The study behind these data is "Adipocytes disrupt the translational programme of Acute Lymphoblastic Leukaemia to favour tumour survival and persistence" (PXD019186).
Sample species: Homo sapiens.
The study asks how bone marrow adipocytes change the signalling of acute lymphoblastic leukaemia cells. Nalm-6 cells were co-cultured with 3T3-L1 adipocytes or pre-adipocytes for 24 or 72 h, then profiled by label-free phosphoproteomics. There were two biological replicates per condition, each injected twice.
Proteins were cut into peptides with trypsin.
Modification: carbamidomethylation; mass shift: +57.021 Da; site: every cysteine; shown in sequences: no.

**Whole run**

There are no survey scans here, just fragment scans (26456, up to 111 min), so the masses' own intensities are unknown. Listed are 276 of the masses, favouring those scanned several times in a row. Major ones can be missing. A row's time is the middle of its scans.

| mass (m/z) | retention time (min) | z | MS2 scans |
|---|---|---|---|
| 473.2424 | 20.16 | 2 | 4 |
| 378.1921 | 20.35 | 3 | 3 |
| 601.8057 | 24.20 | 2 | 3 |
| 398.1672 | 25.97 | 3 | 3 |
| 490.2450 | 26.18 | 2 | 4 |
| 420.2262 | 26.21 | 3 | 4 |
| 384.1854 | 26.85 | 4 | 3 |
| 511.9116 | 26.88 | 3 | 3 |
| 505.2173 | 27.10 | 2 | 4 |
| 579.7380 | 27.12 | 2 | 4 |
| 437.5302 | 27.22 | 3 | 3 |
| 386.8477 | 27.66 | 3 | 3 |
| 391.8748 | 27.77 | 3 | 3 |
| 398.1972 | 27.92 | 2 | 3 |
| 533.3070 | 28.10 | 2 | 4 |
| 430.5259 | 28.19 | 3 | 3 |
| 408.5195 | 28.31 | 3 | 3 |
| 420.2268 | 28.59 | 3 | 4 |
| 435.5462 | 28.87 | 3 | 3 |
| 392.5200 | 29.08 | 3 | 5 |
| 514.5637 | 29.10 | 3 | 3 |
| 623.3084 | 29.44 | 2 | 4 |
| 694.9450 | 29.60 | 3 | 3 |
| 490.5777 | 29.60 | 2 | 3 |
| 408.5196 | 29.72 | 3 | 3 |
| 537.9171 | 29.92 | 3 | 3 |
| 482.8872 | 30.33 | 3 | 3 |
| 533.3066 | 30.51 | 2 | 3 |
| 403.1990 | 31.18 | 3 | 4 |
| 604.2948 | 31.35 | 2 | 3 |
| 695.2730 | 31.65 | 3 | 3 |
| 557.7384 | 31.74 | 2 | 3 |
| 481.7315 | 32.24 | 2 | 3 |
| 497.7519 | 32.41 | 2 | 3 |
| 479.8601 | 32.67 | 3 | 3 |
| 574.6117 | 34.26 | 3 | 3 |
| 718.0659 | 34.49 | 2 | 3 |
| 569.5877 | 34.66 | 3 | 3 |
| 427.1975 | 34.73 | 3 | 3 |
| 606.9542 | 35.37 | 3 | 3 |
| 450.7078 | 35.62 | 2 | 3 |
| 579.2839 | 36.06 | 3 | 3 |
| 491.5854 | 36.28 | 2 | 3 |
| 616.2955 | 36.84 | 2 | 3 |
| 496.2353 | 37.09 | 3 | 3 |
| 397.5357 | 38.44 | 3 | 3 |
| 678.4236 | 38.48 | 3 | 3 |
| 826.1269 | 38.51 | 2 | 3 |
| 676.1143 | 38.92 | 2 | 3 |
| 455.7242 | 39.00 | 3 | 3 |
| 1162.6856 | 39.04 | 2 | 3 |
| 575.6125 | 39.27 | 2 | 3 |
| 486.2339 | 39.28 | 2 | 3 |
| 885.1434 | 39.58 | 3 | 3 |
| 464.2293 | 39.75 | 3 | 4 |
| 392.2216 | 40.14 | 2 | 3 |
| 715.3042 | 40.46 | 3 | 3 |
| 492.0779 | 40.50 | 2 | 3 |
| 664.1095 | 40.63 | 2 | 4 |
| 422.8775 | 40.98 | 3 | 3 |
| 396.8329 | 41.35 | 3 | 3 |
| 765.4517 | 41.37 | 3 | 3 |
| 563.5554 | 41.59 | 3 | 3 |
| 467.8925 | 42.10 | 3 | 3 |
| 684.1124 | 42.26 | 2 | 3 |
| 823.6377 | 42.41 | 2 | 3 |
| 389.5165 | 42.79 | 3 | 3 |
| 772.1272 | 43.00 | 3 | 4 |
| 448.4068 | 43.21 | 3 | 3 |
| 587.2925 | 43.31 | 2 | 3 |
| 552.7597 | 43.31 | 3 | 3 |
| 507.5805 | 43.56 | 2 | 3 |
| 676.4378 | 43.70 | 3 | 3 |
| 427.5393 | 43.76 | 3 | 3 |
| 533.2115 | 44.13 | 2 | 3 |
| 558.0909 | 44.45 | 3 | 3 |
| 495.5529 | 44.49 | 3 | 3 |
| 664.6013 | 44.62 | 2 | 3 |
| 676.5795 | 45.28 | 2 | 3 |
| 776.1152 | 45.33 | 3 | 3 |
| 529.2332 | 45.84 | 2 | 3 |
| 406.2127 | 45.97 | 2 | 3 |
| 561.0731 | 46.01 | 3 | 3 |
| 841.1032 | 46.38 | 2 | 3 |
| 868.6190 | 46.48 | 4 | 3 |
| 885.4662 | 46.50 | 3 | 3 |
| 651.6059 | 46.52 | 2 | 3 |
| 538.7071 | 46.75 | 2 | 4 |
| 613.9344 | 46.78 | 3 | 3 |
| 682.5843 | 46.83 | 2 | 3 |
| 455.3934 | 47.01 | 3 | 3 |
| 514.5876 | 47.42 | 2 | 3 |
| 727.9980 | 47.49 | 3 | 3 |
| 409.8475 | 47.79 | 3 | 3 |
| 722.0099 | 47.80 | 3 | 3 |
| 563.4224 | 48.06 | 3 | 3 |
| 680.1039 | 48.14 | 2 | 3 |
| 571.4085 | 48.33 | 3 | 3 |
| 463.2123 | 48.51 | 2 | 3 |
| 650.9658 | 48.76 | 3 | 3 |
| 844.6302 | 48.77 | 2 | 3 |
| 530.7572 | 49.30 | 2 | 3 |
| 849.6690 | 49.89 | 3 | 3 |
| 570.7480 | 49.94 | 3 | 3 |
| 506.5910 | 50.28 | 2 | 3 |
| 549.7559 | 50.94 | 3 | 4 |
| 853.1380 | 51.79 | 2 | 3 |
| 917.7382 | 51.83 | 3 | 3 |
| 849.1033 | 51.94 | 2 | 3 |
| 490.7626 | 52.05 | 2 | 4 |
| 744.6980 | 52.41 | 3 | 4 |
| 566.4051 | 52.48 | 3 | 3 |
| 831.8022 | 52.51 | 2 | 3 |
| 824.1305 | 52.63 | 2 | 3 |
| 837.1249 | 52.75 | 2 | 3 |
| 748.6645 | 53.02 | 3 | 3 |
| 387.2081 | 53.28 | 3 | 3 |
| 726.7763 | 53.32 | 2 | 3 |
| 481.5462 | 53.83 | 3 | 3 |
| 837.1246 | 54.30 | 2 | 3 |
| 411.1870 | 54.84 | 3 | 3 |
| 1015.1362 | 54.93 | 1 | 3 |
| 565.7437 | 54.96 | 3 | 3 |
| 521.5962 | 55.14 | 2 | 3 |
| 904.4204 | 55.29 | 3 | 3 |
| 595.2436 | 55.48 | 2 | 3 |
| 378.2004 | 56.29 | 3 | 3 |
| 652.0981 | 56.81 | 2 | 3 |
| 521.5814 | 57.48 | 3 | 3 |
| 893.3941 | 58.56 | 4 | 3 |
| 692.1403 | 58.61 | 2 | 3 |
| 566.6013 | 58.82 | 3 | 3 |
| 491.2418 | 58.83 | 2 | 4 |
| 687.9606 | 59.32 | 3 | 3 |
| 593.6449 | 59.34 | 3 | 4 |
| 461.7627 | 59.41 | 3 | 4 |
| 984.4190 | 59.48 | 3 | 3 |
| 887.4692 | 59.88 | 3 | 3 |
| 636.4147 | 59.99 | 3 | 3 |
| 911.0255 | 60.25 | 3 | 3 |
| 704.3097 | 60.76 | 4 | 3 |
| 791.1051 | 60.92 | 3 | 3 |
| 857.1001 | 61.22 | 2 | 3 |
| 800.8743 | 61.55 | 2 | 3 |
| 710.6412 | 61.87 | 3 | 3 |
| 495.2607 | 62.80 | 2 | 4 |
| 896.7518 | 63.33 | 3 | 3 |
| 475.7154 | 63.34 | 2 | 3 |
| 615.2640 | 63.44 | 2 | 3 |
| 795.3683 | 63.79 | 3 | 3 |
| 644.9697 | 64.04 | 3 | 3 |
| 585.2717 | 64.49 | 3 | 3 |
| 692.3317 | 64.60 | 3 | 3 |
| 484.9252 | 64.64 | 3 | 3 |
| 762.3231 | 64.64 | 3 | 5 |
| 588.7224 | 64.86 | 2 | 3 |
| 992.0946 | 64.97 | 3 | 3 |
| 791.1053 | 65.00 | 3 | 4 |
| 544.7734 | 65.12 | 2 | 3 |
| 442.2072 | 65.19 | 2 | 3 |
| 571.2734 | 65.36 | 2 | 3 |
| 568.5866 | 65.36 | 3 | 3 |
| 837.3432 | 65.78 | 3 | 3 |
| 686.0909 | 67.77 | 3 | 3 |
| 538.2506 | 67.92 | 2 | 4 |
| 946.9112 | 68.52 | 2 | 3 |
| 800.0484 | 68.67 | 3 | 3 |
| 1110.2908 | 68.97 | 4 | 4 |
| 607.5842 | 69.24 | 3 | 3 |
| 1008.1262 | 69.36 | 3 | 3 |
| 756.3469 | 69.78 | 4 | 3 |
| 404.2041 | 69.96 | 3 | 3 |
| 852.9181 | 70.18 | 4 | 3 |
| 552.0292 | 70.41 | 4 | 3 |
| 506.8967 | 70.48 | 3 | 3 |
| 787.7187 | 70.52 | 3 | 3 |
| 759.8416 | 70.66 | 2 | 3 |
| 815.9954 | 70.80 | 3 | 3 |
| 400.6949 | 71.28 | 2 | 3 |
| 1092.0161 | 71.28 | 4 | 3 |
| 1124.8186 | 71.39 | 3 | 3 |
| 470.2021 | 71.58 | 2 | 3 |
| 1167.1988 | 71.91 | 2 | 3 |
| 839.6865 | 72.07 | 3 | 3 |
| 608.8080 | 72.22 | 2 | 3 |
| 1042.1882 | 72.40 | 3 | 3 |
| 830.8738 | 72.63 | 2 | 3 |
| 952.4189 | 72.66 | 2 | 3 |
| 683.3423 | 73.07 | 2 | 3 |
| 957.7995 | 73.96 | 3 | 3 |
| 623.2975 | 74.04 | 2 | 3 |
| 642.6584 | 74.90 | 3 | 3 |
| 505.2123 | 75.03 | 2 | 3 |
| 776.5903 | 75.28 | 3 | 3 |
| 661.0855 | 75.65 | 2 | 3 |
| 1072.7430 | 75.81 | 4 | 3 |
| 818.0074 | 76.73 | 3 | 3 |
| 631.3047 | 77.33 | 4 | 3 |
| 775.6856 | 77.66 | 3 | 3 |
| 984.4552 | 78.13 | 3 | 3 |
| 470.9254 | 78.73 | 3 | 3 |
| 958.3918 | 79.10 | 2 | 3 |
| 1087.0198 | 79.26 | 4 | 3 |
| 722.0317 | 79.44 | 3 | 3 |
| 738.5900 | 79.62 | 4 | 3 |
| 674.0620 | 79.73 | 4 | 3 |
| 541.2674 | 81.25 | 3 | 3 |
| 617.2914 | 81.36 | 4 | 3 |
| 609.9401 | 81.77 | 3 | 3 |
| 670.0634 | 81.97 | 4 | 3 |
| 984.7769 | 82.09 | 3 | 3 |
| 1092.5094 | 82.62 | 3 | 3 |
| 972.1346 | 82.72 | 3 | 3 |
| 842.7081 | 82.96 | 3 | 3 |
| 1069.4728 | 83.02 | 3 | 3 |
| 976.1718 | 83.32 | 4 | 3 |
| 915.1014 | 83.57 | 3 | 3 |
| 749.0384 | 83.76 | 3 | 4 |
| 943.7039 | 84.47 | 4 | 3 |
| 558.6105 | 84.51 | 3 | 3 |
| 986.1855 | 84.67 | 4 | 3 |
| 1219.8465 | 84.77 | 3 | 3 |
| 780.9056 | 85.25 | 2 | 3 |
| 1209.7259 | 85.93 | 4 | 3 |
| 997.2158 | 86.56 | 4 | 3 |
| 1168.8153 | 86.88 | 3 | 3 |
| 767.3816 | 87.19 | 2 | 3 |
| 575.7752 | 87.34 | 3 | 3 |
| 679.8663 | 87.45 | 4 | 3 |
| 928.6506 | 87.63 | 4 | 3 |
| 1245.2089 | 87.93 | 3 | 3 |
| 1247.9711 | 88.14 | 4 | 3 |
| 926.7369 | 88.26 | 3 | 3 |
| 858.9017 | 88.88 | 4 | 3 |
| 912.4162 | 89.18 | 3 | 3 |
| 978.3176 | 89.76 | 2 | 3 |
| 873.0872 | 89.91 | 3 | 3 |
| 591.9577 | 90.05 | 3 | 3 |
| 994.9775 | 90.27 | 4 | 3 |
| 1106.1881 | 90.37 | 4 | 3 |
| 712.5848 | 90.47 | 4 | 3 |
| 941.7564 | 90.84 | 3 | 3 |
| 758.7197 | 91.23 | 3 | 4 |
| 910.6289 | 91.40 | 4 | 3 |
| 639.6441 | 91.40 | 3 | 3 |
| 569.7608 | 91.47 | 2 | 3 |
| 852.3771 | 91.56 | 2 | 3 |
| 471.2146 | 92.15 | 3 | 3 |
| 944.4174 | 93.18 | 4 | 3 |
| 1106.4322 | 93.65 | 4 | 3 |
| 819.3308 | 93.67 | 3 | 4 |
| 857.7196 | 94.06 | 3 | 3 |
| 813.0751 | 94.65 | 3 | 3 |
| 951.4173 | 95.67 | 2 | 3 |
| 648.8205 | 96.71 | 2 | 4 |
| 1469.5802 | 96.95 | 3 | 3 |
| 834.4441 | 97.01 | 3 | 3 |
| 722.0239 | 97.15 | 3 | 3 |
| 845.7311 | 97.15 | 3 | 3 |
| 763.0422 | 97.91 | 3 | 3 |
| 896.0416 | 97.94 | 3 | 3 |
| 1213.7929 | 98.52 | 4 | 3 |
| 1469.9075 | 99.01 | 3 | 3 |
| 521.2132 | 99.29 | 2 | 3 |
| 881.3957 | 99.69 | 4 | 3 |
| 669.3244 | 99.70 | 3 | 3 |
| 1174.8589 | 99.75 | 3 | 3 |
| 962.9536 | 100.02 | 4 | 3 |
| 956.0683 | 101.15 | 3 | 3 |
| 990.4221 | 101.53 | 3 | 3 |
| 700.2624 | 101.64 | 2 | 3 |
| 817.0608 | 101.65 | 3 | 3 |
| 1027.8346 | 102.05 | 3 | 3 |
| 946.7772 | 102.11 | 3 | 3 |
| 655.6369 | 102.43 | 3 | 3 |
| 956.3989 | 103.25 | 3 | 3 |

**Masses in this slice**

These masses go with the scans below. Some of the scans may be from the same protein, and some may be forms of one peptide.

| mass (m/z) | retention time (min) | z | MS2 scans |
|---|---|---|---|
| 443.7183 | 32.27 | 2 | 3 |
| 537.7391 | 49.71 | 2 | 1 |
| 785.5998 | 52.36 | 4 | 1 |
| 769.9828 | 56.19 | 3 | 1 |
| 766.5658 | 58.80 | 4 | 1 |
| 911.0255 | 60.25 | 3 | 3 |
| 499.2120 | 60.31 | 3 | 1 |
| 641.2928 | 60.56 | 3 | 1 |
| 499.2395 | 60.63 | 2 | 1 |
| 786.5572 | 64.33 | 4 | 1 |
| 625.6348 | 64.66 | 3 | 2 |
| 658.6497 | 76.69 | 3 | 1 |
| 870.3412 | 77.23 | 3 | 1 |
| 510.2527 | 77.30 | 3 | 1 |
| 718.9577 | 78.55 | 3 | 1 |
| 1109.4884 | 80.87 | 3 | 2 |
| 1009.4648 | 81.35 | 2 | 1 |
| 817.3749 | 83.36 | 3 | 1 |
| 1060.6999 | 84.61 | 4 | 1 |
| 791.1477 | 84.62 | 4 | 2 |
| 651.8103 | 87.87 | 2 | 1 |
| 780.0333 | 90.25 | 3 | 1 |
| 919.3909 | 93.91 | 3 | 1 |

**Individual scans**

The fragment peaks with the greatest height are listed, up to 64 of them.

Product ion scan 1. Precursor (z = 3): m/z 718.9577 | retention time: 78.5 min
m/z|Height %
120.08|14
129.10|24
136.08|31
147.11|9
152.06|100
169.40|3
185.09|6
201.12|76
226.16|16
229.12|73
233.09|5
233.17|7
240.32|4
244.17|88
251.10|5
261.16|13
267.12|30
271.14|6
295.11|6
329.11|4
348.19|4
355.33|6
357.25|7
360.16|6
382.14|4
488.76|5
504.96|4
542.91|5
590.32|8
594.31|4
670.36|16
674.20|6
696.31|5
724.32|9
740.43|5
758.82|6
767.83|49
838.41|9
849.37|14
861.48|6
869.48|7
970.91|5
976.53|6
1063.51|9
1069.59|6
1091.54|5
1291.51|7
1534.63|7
Ion assignments:
imm(F) 120.08
y1-H2O 129.10
imm(Y) 136.08
y1 147.11
a2 201.12
y2-H2O 226.16
b2 229.12
y2 244.17
YS internal 251.10
MY-CO internal 267.12
MY internal 295.11
y3 357.25
b3 360.16
MYS internal 382.14
y8++ 488.76
y13-H3PO4++ 724.32
y14-H3PO4++ 767.83
y15-H3PO4++ 849.37
y7 861.48
y9 1091.54
Leading candidate: VEMYSGS(+79.97)DDDDDFNKLPK
Probability: 85%
Not ruled out: VEMYS(+79.97)GSDDDDDFNKLPK (confidence 10%)
The doubt is over which residue is modified.

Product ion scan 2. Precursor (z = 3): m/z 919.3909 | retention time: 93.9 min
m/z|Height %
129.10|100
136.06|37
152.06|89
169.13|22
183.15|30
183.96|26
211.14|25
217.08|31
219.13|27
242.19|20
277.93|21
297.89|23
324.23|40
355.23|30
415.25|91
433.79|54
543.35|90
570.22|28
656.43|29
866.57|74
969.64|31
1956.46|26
Ion assignments:
y2 219.13
PIL internal 324.23
y4 415.25
y8++ 433.79
y5 543.35
y6 656.43
y8 866.57
Leading candidate: S(+79.97)KDEEEDEESDDADDTPILKPVSL
Probability: 30%
Not ruled out: SKDEEEDEES(+79.97)DDADDTPILKPVSL (confidence 15%); SKDEEEDEESDDADDT(+79.97)PILKPVSL (confidence 15%)
The doubt is over which residue is modified.

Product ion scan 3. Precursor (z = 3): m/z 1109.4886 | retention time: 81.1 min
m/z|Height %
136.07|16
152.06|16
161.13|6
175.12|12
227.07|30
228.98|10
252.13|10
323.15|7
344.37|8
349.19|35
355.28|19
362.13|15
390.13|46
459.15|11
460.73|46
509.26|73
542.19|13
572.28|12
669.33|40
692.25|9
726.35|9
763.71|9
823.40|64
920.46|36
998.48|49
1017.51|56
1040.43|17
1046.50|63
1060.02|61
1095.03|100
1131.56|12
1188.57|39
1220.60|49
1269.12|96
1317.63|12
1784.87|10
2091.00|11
Ion assignments:
y1 175.12
b2-H3PO4 227.07
GPP internal 252.13
GPPP internal 349.19
b3-H3PO4 390.13
y10++ 460.73
y11++ 509.26
y6 572.28
y7 669.33
b7-H3PO4 692.25
y8 726.35
y9 823.40
y10 920.46
y11 1017.51
b11-H3PO4 1040.43
y27++ 1046.50
y28++ 1095.03
y14 1188.57
y32++ 1269.12
y34-NH3++ 1317.63
Leading candidate: (+42.01)-S(+79.97)DYSTGGPPPGPPPPAGGGGGAGGAGGGPPPGPPGAGDR
Probability: 85%

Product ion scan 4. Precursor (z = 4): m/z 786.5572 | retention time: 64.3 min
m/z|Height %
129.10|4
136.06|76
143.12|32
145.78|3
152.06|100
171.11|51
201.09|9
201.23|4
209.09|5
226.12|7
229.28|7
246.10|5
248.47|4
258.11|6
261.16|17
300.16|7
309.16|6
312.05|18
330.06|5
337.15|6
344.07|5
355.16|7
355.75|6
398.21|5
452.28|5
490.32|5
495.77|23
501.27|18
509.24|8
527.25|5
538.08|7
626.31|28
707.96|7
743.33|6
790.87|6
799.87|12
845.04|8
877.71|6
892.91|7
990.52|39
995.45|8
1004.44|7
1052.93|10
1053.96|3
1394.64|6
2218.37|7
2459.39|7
Ion assignments:
y1-H2O 129.10
a2 143.12
b2 171.11
PGA internal 226.12
GAE internal 258.11
y2 261.16
b3 300.16
AEPG internal 355.16
y3 398.21
y9++ 495.77
PGAEAT internal 527.25
y5 626.31
y15-H3PO4++ 799.87
y17-H3PO4++ 892.91
y9 990.52
Leading candidate: VAEPGAEATS(+79.97)S(+79.97)TGEES(+79.97)GSEHPPAVPMHNK
Probability: 15%
Not ruled out: VAEPGAEATS(+79.97)S(+79.97)TGEESGS(+79.97)EHPPAVPMHNK (confidence 10%); VAEPGAEAT(+79.97)S(+79.97)STGEES(+79.97)GSEHPPAVPMHNK (confidence 10%); VAEPGAEAT(+79.97)SS(+79.97)TGEES(+79.97)GSEHPPAVPMHNK (confidence 10%)
The doubt is over which residue is modified.

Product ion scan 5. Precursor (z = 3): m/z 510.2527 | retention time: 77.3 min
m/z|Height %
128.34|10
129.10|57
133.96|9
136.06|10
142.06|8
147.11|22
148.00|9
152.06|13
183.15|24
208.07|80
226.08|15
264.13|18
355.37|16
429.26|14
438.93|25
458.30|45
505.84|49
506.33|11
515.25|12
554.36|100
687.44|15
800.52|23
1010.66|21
Ion assignments:
y1-H2O 129.10
y1 147.11
y4 458.30
y9++ 505.84
y10++ 554.36
y6 687.44
y7 800.52
y9 1010.66
Leading candidate: S(+79.97)SS(+79.97)PPILTKPTLK
Probability: 50%
Not ruled out: SS(+79.97)S(+79.97)PPILTKPTLK (confidence 30%); S(+79.97)S(+79.97)SPPILTKPTLK (confidence 20%)
The doubt is over which residue is modified.

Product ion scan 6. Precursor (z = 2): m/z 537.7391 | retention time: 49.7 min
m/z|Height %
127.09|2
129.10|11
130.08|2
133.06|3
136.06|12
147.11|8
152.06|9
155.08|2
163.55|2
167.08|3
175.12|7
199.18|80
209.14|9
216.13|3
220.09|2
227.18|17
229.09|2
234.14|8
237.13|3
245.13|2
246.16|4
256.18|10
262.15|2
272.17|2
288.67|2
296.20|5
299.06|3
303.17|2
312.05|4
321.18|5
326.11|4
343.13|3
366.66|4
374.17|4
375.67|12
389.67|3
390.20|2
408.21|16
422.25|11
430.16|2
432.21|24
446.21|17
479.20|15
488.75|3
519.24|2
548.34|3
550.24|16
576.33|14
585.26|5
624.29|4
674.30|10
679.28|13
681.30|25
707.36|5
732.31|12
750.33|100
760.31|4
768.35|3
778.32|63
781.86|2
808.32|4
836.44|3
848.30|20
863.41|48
Ion assignments:
y1-H2O 129.10
y1-NH3 130.08
y1 147.11
a2 199.18
y2-H2O 216.13
b2 227.18
y2 234.14
b3-H3PO4 296.20
y3-H2O 303.17
y3 321.18
y8-H3PO4++ 375.67
y4-H2O 390.20
y4 408.21
y9-H3PO4++ 432.21
prec-H3PO4++ 488.75
y5-H2O 519.24
y6 624.29
y7 681.30
y8-H3PO4 750.33
y8 848.30
y9-H3PO4 863.41
Leading candidate: LLS(+79.97)GSESSSK
Probability: 99%

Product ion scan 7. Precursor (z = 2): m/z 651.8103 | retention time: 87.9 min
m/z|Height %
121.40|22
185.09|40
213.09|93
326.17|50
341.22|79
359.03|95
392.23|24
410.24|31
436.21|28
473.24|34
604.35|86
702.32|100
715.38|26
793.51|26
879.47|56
Ion assignments:
a2 185.09
b2 213.09
b3 326.17
y3 341.22
y4-H3PO4 410.24
b4 473.24
y6-H3PO4 604.35
y6 702.32
y8-H3PO4 879.47
Leading candidate: DPIFQPPS(+79.97)PPK
Probability: 99%

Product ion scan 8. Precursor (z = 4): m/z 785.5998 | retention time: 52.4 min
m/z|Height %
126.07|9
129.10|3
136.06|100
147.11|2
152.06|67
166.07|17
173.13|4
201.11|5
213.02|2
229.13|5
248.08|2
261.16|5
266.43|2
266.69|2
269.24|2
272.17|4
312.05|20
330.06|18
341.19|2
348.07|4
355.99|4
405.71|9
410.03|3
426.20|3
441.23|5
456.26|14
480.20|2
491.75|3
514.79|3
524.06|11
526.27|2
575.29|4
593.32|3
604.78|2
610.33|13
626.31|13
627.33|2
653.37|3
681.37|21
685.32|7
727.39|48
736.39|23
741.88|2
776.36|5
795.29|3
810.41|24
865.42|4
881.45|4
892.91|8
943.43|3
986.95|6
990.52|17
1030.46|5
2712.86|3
Ion assignments:
y1-H2O 129.10
y1 147.11
y2 261.16
b7++ 341.19
b8++ 405.71
PGAEA internal 426.20
b9++ 441.23
b4 456.26
PMHN internal 480.20
b10++ 491.75
b11-H2O++ 526.27
b6 610.33
y5 626.31
a7 653.37
b7 681.37
b8 810.41
b9 881.45
y17-H3PO4++ 892.91
y18-H3PO4++ 943.43
y19-H3PO4++ 986.95
y9 990.52
y20-H3PO4++ 1030.46
Leading candidate: RVAEPGAEATSSTGEESGS(+79.97)EHPPAVPMHNK
Probability: 45%
Not ruled out: RVAEPGAEATSSTGEES(+79.97)GSEHPPAVPMHNK (confidence 40%)
The doubt is over which residue is modified.

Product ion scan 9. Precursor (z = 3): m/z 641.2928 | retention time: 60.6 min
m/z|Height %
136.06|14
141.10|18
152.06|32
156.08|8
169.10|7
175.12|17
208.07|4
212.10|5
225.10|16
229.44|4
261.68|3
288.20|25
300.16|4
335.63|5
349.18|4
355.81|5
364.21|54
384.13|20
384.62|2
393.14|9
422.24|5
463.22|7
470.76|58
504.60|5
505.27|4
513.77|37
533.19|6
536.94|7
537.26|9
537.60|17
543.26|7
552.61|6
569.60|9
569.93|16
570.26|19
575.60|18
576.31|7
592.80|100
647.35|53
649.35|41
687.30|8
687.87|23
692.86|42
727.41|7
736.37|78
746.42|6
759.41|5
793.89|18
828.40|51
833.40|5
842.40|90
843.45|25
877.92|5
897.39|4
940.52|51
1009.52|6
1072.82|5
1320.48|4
Ion assignments:
a2 141.10
b2 169.10
y1 175.12
y2 288.20
y6++ 364.21
y9++ 513.77
y11++ 592.80
y12++ 649.35
y13++ 692.86
y6 727.41
y14++ 736.37
y15++ 793.89
y16-H3PO4++ 828.40
Leading candidate: APS(+79.97)DSSLGTPSDGRPELR
Probability: 99%

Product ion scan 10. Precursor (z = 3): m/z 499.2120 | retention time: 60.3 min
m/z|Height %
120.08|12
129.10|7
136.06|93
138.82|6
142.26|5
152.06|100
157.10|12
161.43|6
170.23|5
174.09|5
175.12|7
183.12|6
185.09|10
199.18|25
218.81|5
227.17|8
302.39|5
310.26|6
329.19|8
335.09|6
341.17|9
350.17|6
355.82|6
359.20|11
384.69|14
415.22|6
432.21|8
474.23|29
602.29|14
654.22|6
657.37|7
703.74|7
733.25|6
Ion assignments:
imm(F) 120.08
a2 157.10
y1 175.12
b2 185.09
y6-H2O++ 341.17
y6++ 350.17
y3 359.20
y7-H3PO4++ 384.69
y4 474.23
y5 602.29
Leading candidate: SPFNSPS(+79.97)PQDSPR
Probability: 80%
Not ruled out: SPFNS(+79.97)PSPQDSPR (confidence 20%)
The doubt is over which residue is modified.

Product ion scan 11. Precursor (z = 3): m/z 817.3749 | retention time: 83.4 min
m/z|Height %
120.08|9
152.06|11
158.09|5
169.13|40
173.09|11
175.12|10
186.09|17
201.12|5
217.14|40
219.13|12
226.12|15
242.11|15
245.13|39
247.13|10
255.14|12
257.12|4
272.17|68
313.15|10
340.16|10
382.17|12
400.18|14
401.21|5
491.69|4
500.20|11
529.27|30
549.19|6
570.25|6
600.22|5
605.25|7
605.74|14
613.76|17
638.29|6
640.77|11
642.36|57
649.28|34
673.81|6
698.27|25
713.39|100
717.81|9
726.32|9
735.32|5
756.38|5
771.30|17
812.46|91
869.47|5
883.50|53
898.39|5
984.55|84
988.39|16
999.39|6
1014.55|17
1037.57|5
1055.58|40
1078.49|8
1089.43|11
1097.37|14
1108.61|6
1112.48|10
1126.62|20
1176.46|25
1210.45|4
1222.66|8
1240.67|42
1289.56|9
Ion assignments:
y1-NH3 158.09
TA internal 173.09
y1 175.12
NA internal 186.09
b3-H2O 242.11
y2-NH3 255.14
NAA internal 257.12
y2 272.17
b4-H2O 313.15
b5-H3PO4 400.18
y3 401.21
y4 529.27
PCNNN internal 600.22
y5 642.36
y6 713.39
b8-H3PO4 771.30
y7 812.46
y8 883.50
y9 984.55
b10-H3PO4 999.39
y10-H2O 1037.57
y10 1055.58
b10 1097.37
y11-H2O 1108.61
b11-H3PO4 1112.48
y11 1126.62
b11 1210.45
y12-H2O 1222.66
y12 1240.67
Leading candidate: ASTAS(+79.97)PCNNNINAATAVALQEPR
Probability: 80%
Not ruled out: AS(+79.97)TASPCNNNINAATAVALQEPR (confidence 10%); AST(+79.97)ASPCNNNINAATAVALQEPR (confidence 5%)
The doubt is over which residue is modified.

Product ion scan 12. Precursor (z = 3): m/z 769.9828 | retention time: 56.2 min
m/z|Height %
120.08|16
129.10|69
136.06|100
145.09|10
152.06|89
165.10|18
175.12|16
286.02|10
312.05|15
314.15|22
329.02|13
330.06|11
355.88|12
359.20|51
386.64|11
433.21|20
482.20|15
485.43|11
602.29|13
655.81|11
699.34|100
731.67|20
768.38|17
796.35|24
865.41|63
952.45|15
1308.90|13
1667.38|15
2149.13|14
Ion assignments:
imm(F) 120.08
y1 175.12
y3 359.20
y8-H3PO4++ 433.21
y8++ 482.20
y5 602.29
y12-H3PO4++ 655.81
y6 699.34
y8-H3PO4 865.41
y9-H3PO4 952.45
Leading candidate: KTEMDKS(+79.97)PFNSPS(+79.97)PQDSPR
Probability: 80%
Not ruled out: KT(+79.97)EMDKSPFNSPS(+79.97)PQDSPR (confidence 10%)
The doubt is over which residue is modified.

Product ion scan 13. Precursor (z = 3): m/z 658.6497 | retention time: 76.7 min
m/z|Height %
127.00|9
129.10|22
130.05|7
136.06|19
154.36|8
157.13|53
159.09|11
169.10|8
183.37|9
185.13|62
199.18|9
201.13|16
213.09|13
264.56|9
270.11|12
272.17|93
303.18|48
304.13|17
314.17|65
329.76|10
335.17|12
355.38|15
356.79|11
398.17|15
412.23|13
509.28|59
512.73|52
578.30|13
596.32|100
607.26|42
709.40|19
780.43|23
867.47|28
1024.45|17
Ion assignments:
a2 157.13
b2 185.13
IS internal 201.13
PD internal 213.09
GPD internal 270.11
y2 272.17
y5++ 304.13
b3 314.17
PDGQ internal 398.17
y4-H3PO4 412.23
y5-H3PO4 509.28
y6-H3PO4 596.32
y5 607.26
y7-H3PO4 709.40
y9-H3PO4 867.47
Leading candidate: ALEVAGPDGQASAISPAS(+79.97)PR
Probability: 90%

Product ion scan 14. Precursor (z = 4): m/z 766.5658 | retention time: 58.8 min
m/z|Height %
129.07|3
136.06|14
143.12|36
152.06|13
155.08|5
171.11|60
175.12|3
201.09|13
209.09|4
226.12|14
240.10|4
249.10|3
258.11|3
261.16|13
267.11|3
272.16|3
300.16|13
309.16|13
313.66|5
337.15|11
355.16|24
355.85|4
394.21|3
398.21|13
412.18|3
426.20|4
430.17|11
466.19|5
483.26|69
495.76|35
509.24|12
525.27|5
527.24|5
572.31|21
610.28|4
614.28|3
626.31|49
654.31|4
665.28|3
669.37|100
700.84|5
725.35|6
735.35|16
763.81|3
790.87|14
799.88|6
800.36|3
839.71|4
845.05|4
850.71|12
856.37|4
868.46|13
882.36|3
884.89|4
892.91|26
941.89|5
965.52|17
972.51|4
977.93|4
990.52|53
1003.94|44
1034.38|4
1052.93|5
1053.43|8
Ion assignments:
GA internal 129.07
a2 143.12
PG internal 155.08
b2 171.11
AE internal 201.09
PGA internal 226.12
GAE-H2O internal 240.10
EH-H2O internal 249.10
GAE internal 258.11
y2 261.16
EH internal 267.11
a3 272.16
b3 300.16
y5++ 313.66
AEPG internal 355.16
y3 398.21
PGAEA internal 426.20
y9++ 495.76
b6 525.27
PGAEAT internal 527.24
y5 626.31
b7 654.31
y13++ 700.84
b8 725.35
y14-H3PO4++ 735.35
y15-H3PO4++ 799.88
y17-H3PO4++ 892.91
y17++ 941.89
y9 990.52
Leading candidate: VAEPGAEATS(+79.97)STGEES(+79.97)GSEHPPAVPMHNK
Probability: 40%
Not ruled out: VAEPGAEAT(+79.97)SSTGEES(+79.97)GSEHPPAVPMHNK (confidence 20%); VAEPGAEATSS(+79.97)TGEES(+79.97)GSEHPPAVPMHNK (confidence 15%)
The doubt is over which residue is modified.

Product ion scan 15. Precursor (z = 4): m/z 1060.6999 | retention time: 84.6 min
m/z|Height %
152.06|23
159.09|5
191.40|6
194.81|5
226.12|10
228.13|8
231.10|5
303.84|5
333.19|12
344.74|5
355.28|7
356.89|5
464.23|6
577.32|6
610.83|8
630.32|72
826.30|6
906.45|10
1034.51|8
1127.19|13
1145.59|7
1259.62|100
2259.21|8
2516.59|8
Ion assignments:
imm(W) 159.09
QP internal 226.12
LN internal 228.13
TE internal 231.10
y2 333.19
y3 464.23
y4 577.32
y10++ 630.32
y7 906.45
y8 1034.51
y10 1259.62
Leading candidate: YGTELNQGDM(+15.99)KPPS(+79.97)YDSDEGNETEVQPQQNSQLMWK
Probability: 15%
Not ruled out: YGTELNQGDM(+15.99)KPPSYDS(+79.97)DEGNETEVQPQQNSQLMWK (confidence 15%); YGTELNQGDM(+15.99)KPPSYDSDEGNET(+79.97)EVQPQQNSQLMWK (confidence 10%); YGT(+79.97)ELNQGDM(+15.99)KPPSYDSDEGNETEVQPQQNSQLMWK (confidence 10%)
The doubt is over which residue is modified.

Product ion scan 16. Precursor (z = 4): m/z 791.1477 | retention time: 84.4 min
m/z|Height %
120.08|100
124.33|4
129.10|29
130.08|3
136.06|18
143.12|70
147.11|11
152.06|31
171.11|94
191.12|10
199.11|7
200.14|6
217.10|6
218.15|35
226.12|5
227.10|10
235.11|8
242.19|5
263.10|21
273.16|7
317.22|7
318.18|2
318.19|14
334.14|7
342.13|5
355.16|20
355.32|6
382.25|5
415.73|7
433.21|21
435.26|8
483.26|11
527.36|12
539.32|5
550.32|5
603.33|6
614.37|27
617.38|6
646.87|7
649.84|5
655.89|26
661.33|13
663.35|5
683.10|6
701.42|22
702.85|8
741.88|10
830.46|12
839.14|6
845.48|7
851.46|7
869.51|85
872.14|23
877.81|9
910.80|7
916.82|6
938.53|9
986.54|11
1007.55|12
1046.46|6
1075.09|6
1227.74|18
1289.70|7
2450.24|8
Ion assignments:
imm(F) 120.08
y1-H2O 129.10
a2 143.12
y1 147.11
b2 171.11
PT internal 199.11
y2-H2O 200.14
y2 218.15
PE internal 227.10
FD-CO internal 235.11
LK internal 242.19
FD internal 263.10
y3 317.22
b3 318.18
AFD internal 334.14
DPE internal 342.13
PEQ internal 355.16
b4 433.21
y9++ 435.26
PEQK internal 483.26
y5 527.36
PLHGVL internal 617.38
y13++ 661.33
y7 701.42
y14-H3PO4++ 702.85
b15++ 830.46
y9 869.51
y10-H3PO4 938.53
y21-H3PO4++ 1075.09
b23-H3PO4 2450.24
Leading candidate: VAFDPEQKPLHGVLKT(+79.97)PTSS(+79.97)PASSPLVAK
Probability: 80%
Not ruled out: VAFDPEQKPLHGVLKT(+79.97)PTS(+79.97)SPASSPLVAK (confidence 5%)
The doubt is over which residue is modified.

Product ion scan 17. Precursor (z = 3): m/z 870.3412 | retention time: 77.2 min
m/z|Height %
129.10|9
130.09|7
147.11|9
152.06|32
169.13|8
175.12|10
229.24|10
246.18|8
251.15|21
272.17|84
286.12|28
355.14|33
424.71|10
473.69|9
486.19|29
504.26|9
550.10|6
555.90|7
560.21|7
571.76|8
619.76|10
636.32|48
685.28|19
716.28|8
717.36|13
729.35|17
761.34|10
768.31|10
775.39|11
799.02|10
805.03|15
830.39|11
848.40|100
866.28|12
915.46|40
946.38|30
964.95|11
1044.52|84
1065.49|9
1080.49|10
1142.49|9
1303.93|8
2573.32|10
Ion assignments:
y1 175.12
LH internal 251.15
y2 272.17
b3 286.12
y8-H3PO4++ 424.71
y8++ 473.69
b5-H3PO4 486.19
y10++ 571.76
y6-H3PO4 636.32
b13-H3PO4++ 685.28
y6-H2O 716.28
b8-H3PO4 768.31
y8-H3PO4 848.40
b8 866.28
y8 946.38
y10-H3PO4 1044.52
b11-H3PO4 1065.49
y10 1142.49
Leading candidate: MPGMS(+79.97)PANPSLHS(+79.97)PVPDASHS(+79.97)PR
Probability: 60%
Not ruled out: MPGMS(+79.97)PANPSLHS(+79.97)PVPDAS(+79.97)HSPR (confidence 10%); MPGMS(+79.97)PANPS(+79.97)LHSPVPDASHS(+79.97)PR (confidence 10%); MPGMSPANPS(+79.97)LHS(+79.97)PVPDASHS(+79.97)PR (confidence 5%)
The doubt is over which residue is modified.

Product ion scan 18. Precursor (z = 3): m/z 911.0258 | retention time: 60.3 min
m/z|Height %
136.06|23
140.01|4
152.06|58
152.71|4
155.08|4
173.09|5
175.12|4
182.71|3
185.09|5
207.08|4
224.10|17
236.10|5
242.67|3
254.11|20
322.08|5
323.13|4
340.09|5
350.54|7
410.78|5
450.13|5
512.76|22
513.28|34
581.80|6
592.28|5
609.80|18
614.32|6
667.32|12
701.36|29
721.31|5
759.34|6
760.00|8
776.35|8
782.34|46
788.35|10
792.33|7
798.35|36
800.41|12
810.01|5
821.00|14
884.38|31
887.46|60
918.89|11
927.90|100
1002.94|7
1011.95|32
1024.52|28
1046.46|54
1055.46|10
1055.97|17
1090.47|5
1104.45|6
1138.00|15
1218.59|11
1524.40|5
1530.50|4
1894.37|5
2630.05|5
Ion assignments:
b2-H2O 155.08
b2 173.09
y1 175.12
PS internal 185.09
b3-H2O 322.08
b3 340.09
y10++ 512.76
y5 513.28
y12++ 609.80
y6 614.32
y13++ 667.32
y7 701.36
y15++ 798.35
y8 800.41
y17++ 884.38
y9 887.46
y18-H2O++ 918.89
y18++ 927.90
y20-H3PO4++ 1011.95
y10 1024.52
y21-H3PO4++ 1055.46
y21-H3PO4++ isotope 1055.97
y21++ 1104.45
y12 1218.59
Leading candidate: ATS(+79.97)PSSS(+79.97)VSGDFDDGHHSVSTPGPSR
Probability: 75%
Not ruled out: ATS(+79.97)PSSSVS(+79.97)GDFDDGHHSVSTPGPSR (confidence 15%)
The doubt is over which residue is modified.

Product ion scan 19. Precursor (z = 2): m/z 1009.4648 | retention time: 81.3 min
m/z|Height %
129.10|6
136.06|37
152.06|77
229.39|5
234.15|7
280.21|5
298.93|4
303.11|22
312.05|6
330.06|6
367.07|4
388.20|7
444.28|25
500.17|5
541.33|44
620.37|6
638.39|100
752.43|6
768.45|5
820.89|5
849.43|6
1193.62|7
Ion assignments:
y1-H2O 129.10
y2 234.15
b3 303.11
y4 444.28
y5 541.33
y6-H2O 620.37
y6 638.39
y7 752.43
y11 1193.62
Leading candidate: MGNLQNS(+79.97)PVNMNPPPLSK
Probability: 90%

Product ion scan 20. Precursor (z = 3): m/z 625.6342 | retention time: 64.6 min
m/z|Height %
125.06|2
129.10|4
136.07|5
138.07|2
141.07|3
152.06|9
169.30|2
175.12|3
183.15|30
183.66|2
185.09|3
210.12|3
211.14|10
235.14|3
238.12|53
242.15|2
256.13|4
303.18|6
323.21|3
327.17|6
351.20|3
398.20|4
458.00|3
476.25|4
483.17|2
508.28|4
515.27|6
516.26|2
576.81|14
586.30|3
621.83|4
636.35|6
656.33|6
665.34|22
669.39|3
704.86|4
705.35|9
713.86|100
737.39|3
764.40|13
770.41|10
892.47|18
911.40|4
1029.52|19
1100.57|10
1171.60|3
Ion assignments:
b2-H3PO4 141.07
y1 175.12
PL-CO internal 183.15
PS internal 185.09
PL internal 211.14
b3-H3PO4 238.12
QL internal 242.15
PSA internal 256.13
PSAA internal 327.17
b4-H3PO4 351.20
PSAAA internal 398.20
y4 508.28
y8++ 515.27
y10++ 586.30
y11++ 621.83
y5 636.35
y12-H2O++ 656.33
y12++ 665.34
y13-H2O++ 704.86
y13-NH3++ 705.35
y13++ 713.86
y6 764.40
y14++ 770.41
y7 892.47
y8 1029.52
y9 1100.57
y10 1171.60
Leading candidate: S(+79.97)APLPSAAAHQQQLYGR
Probability: 99%

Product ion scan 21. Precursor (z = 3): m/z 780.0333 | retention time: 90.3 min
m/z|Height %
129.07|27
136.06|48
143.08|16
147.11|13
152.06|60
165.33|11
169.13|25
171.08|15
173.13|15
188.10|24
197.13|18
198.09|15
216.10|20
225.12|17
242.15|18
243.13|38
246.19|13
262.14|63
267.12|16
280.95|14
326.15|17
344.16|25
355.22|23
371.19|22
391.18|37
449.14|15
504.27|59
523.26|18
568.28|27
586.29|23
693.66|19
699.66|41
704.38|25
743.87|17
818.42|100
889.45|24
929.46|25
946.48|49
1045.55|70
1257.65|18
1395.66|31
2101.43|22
Ion assignments:
y1 147.11
a2 188.10
b2-H2O 198.09
b2 216.10
IE-H2O internal 225.12
QI internal 242.15
IE internal 243.13
y2 262.14
b3-H2O 326.15
b3 344.16
QIE internal 371.19
y3 391.18
y4 504.27
b5-H2O 568.28
b5 586.29
y6 704.38
y7 818.42
y8-NH3 929.46
y8 946.48
y9 1045.55
y11 1257.65
Leading candidate: NTQIELQSS(+79.97)PDVQNSLLEDK
Probability: 75%
Not ruled out: NTQIELQS(+79.97)SPDVQNSLLEDK (confidence 20%)
The doubt is over which residue is modified.

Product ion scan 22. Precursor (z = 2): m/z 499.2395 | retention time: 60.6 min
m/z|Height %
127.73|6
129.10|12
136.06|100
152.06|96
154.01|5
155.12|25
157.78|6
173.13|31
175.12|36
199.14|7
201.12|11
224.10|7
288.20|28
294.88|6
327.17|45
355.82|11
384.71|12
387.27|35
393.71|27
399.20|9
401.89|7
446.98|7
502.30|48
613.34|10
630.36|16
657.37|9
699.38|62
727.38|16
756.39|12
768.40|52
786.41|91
Ion assignments:
a2 173.13
y1 175.12
b2 201.12
y2 288.20
y3 387.27
y7-H3PO4++ 393.71
y4 502.30
y5-NH3 613.34
y5 630.36
y6-H3PO4 699.38
y7-H3PO4 786.41
Leading candidate: LSS(+79.97)QDVLR
Probability: 99%

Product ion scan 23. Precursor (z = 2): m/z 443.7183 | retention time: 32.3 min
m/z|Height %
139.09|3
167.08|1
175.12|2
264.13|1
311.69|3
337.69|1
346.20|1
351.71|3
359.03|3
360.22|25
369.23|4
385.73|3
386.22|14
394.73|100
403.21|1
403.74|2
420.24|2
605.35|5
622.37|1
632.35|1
Ion assignments:
b2-H3PO4 167.08
y1 175.12
b3-H3PO4 264.13
y5++ 311.69
y6-NH3++ 351.71
y6++ 360.22
y3 369.23
prec-H3PO4++ 394.73
b4-H3PO4 420.24
y5-NH3 605.35
y5 622.37
Leading candidate: S(+79.97)PPRPPR
Probability: 99%

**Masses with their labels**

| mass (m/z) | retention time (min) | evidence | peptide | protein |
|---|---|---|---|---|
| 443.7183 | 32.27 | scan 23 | S(+79.97)PPRPPR | CDK11A (or a close relative) |
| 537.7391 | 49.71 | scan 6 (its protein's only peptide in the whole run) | LLS(+79.97)GSESSSK | FAM133B (rests on one peptide) |
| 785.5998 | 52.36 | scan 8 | RVAEPGAEATSSTGEESGS(+79.97)EHPPAVPMHNK (site uncertain) | RRP1B |
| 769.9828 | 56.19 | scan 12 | KTEMDKS(+79.97)PFNSPS(+79.97)PQDSPR (site uncertain) | NFIC |
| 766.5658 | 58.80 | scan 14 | VAEPGAEATS(+79.97)STGEES(+79.97)GSEHPPAVPMHNK (only a guess) | RRP1B, if the peptide is right |
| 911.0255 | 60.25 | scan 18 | ATS(+79.97)PSSS(+79.97)VSGDFDDGHHSVSTPGPSR (site uncertain) | PBRM1 |
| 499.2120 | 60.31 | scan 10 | SPFNSPS(+79.97)PQDSPR (site uncertain) | NFIC |
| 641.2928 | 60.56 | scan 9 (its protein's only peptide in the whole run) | APS(+79.97)DSSLGTPSDGRPELR | TRIP10 (rests on one peptide) |
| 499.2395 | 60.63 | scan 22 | LSS(+79.97)QDVLR | KAT6A |
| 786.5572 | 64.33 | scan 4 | VAEPGAEATS(+79.97)S(+79.97)TGEES(+79.97)GSEHPPAVPMHNK (only a guess) | RRP1B, if the peptide is right |
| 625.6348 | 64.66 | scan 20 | S(+79.97)APLPSAAAHQQQLYGR | KAT6A |
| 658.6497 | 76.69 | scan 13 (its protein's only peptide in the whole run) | ALEVAGPDGQASAISPAS(+79.97)PR | BRME1 (rests on one peptide) |
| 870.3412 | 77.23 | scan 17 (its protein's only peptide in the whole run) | MPGMS(+79.97)PANPSLHS(+79.97)PVPDASHS(+79.97)PR (site uncertain) | MED14 (rests on one peptide) |
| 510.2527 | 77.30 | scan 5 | S(+79.97)SS(+79.97)PPILTKPTLK (site uncertain) | KAT6A |
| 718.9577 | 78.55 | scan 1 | VEMYSGS(+79.97)DDDDDFNKLPK (site uncertain) | EIF5B |
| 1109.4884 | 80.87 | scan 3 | (+42.01)-S(+79.97)DYSTGGPPPGPPPPAGGGGGAGGAGGGPPPGPPGAGDR | KHSRP |
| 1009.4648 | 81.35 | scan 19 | MGNLQNS(+79.97)PVNMNPPPLSK | NCOA2 |
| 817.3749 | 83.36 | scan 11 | ASTAS(+79.97)PCNNNINAATAVALQEPR (site uncertain) | LARP4 |
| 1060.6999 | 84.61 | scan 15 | YGTELNQGDM(+15.99)KPPS(+79.97)YDSDEGNETEVQPQQNSQLMWK (only a guess) | STRN, if the peptide is right |
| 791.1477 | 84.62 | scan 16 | VAFDPEQKPLHGVLKT(+79.97)PTSS(+79.97)PASSPLVAK (site uncertain) | RRP1B |
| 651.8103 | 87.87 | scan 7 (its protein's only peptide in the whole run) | DPIFQPPS(+79.97)PPK | FPGS (rests on one peptide) |
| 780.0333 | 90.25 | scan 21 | NTQIELQSS(+79.97)PDVQNSLLEDK (site uncertain) | TASOR |
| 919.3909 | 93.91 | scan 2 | S(+79.97)KDEEEDEESDDADDTPILKPVSL (only a guess) | KAT6A, if the peptide is right |

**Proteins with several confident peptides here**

- Scans 5, 20 and 22: 3 peptides of Histone acetyltransferase KAT6A (KAT6A, Q92794). These scans cover residues 999-1011, 1088-1095 and 1861-1877 of its 2004 residues. Scan 2 may belong here too.
- Scans 8 and 16: 2 peptides of Ribosomal RNA processing protein 1 homolog B (RRP1B, Q14684). These scans cover residues 442-471 and 713-741 of its 758 residues. Scans 4 and 14 may belong here too.
- Scans 10 and 12: 2 peptides of Nuclear factor 1 C-type (NFIC, P08651). These scans cover residues 327-345 of its 508 residues.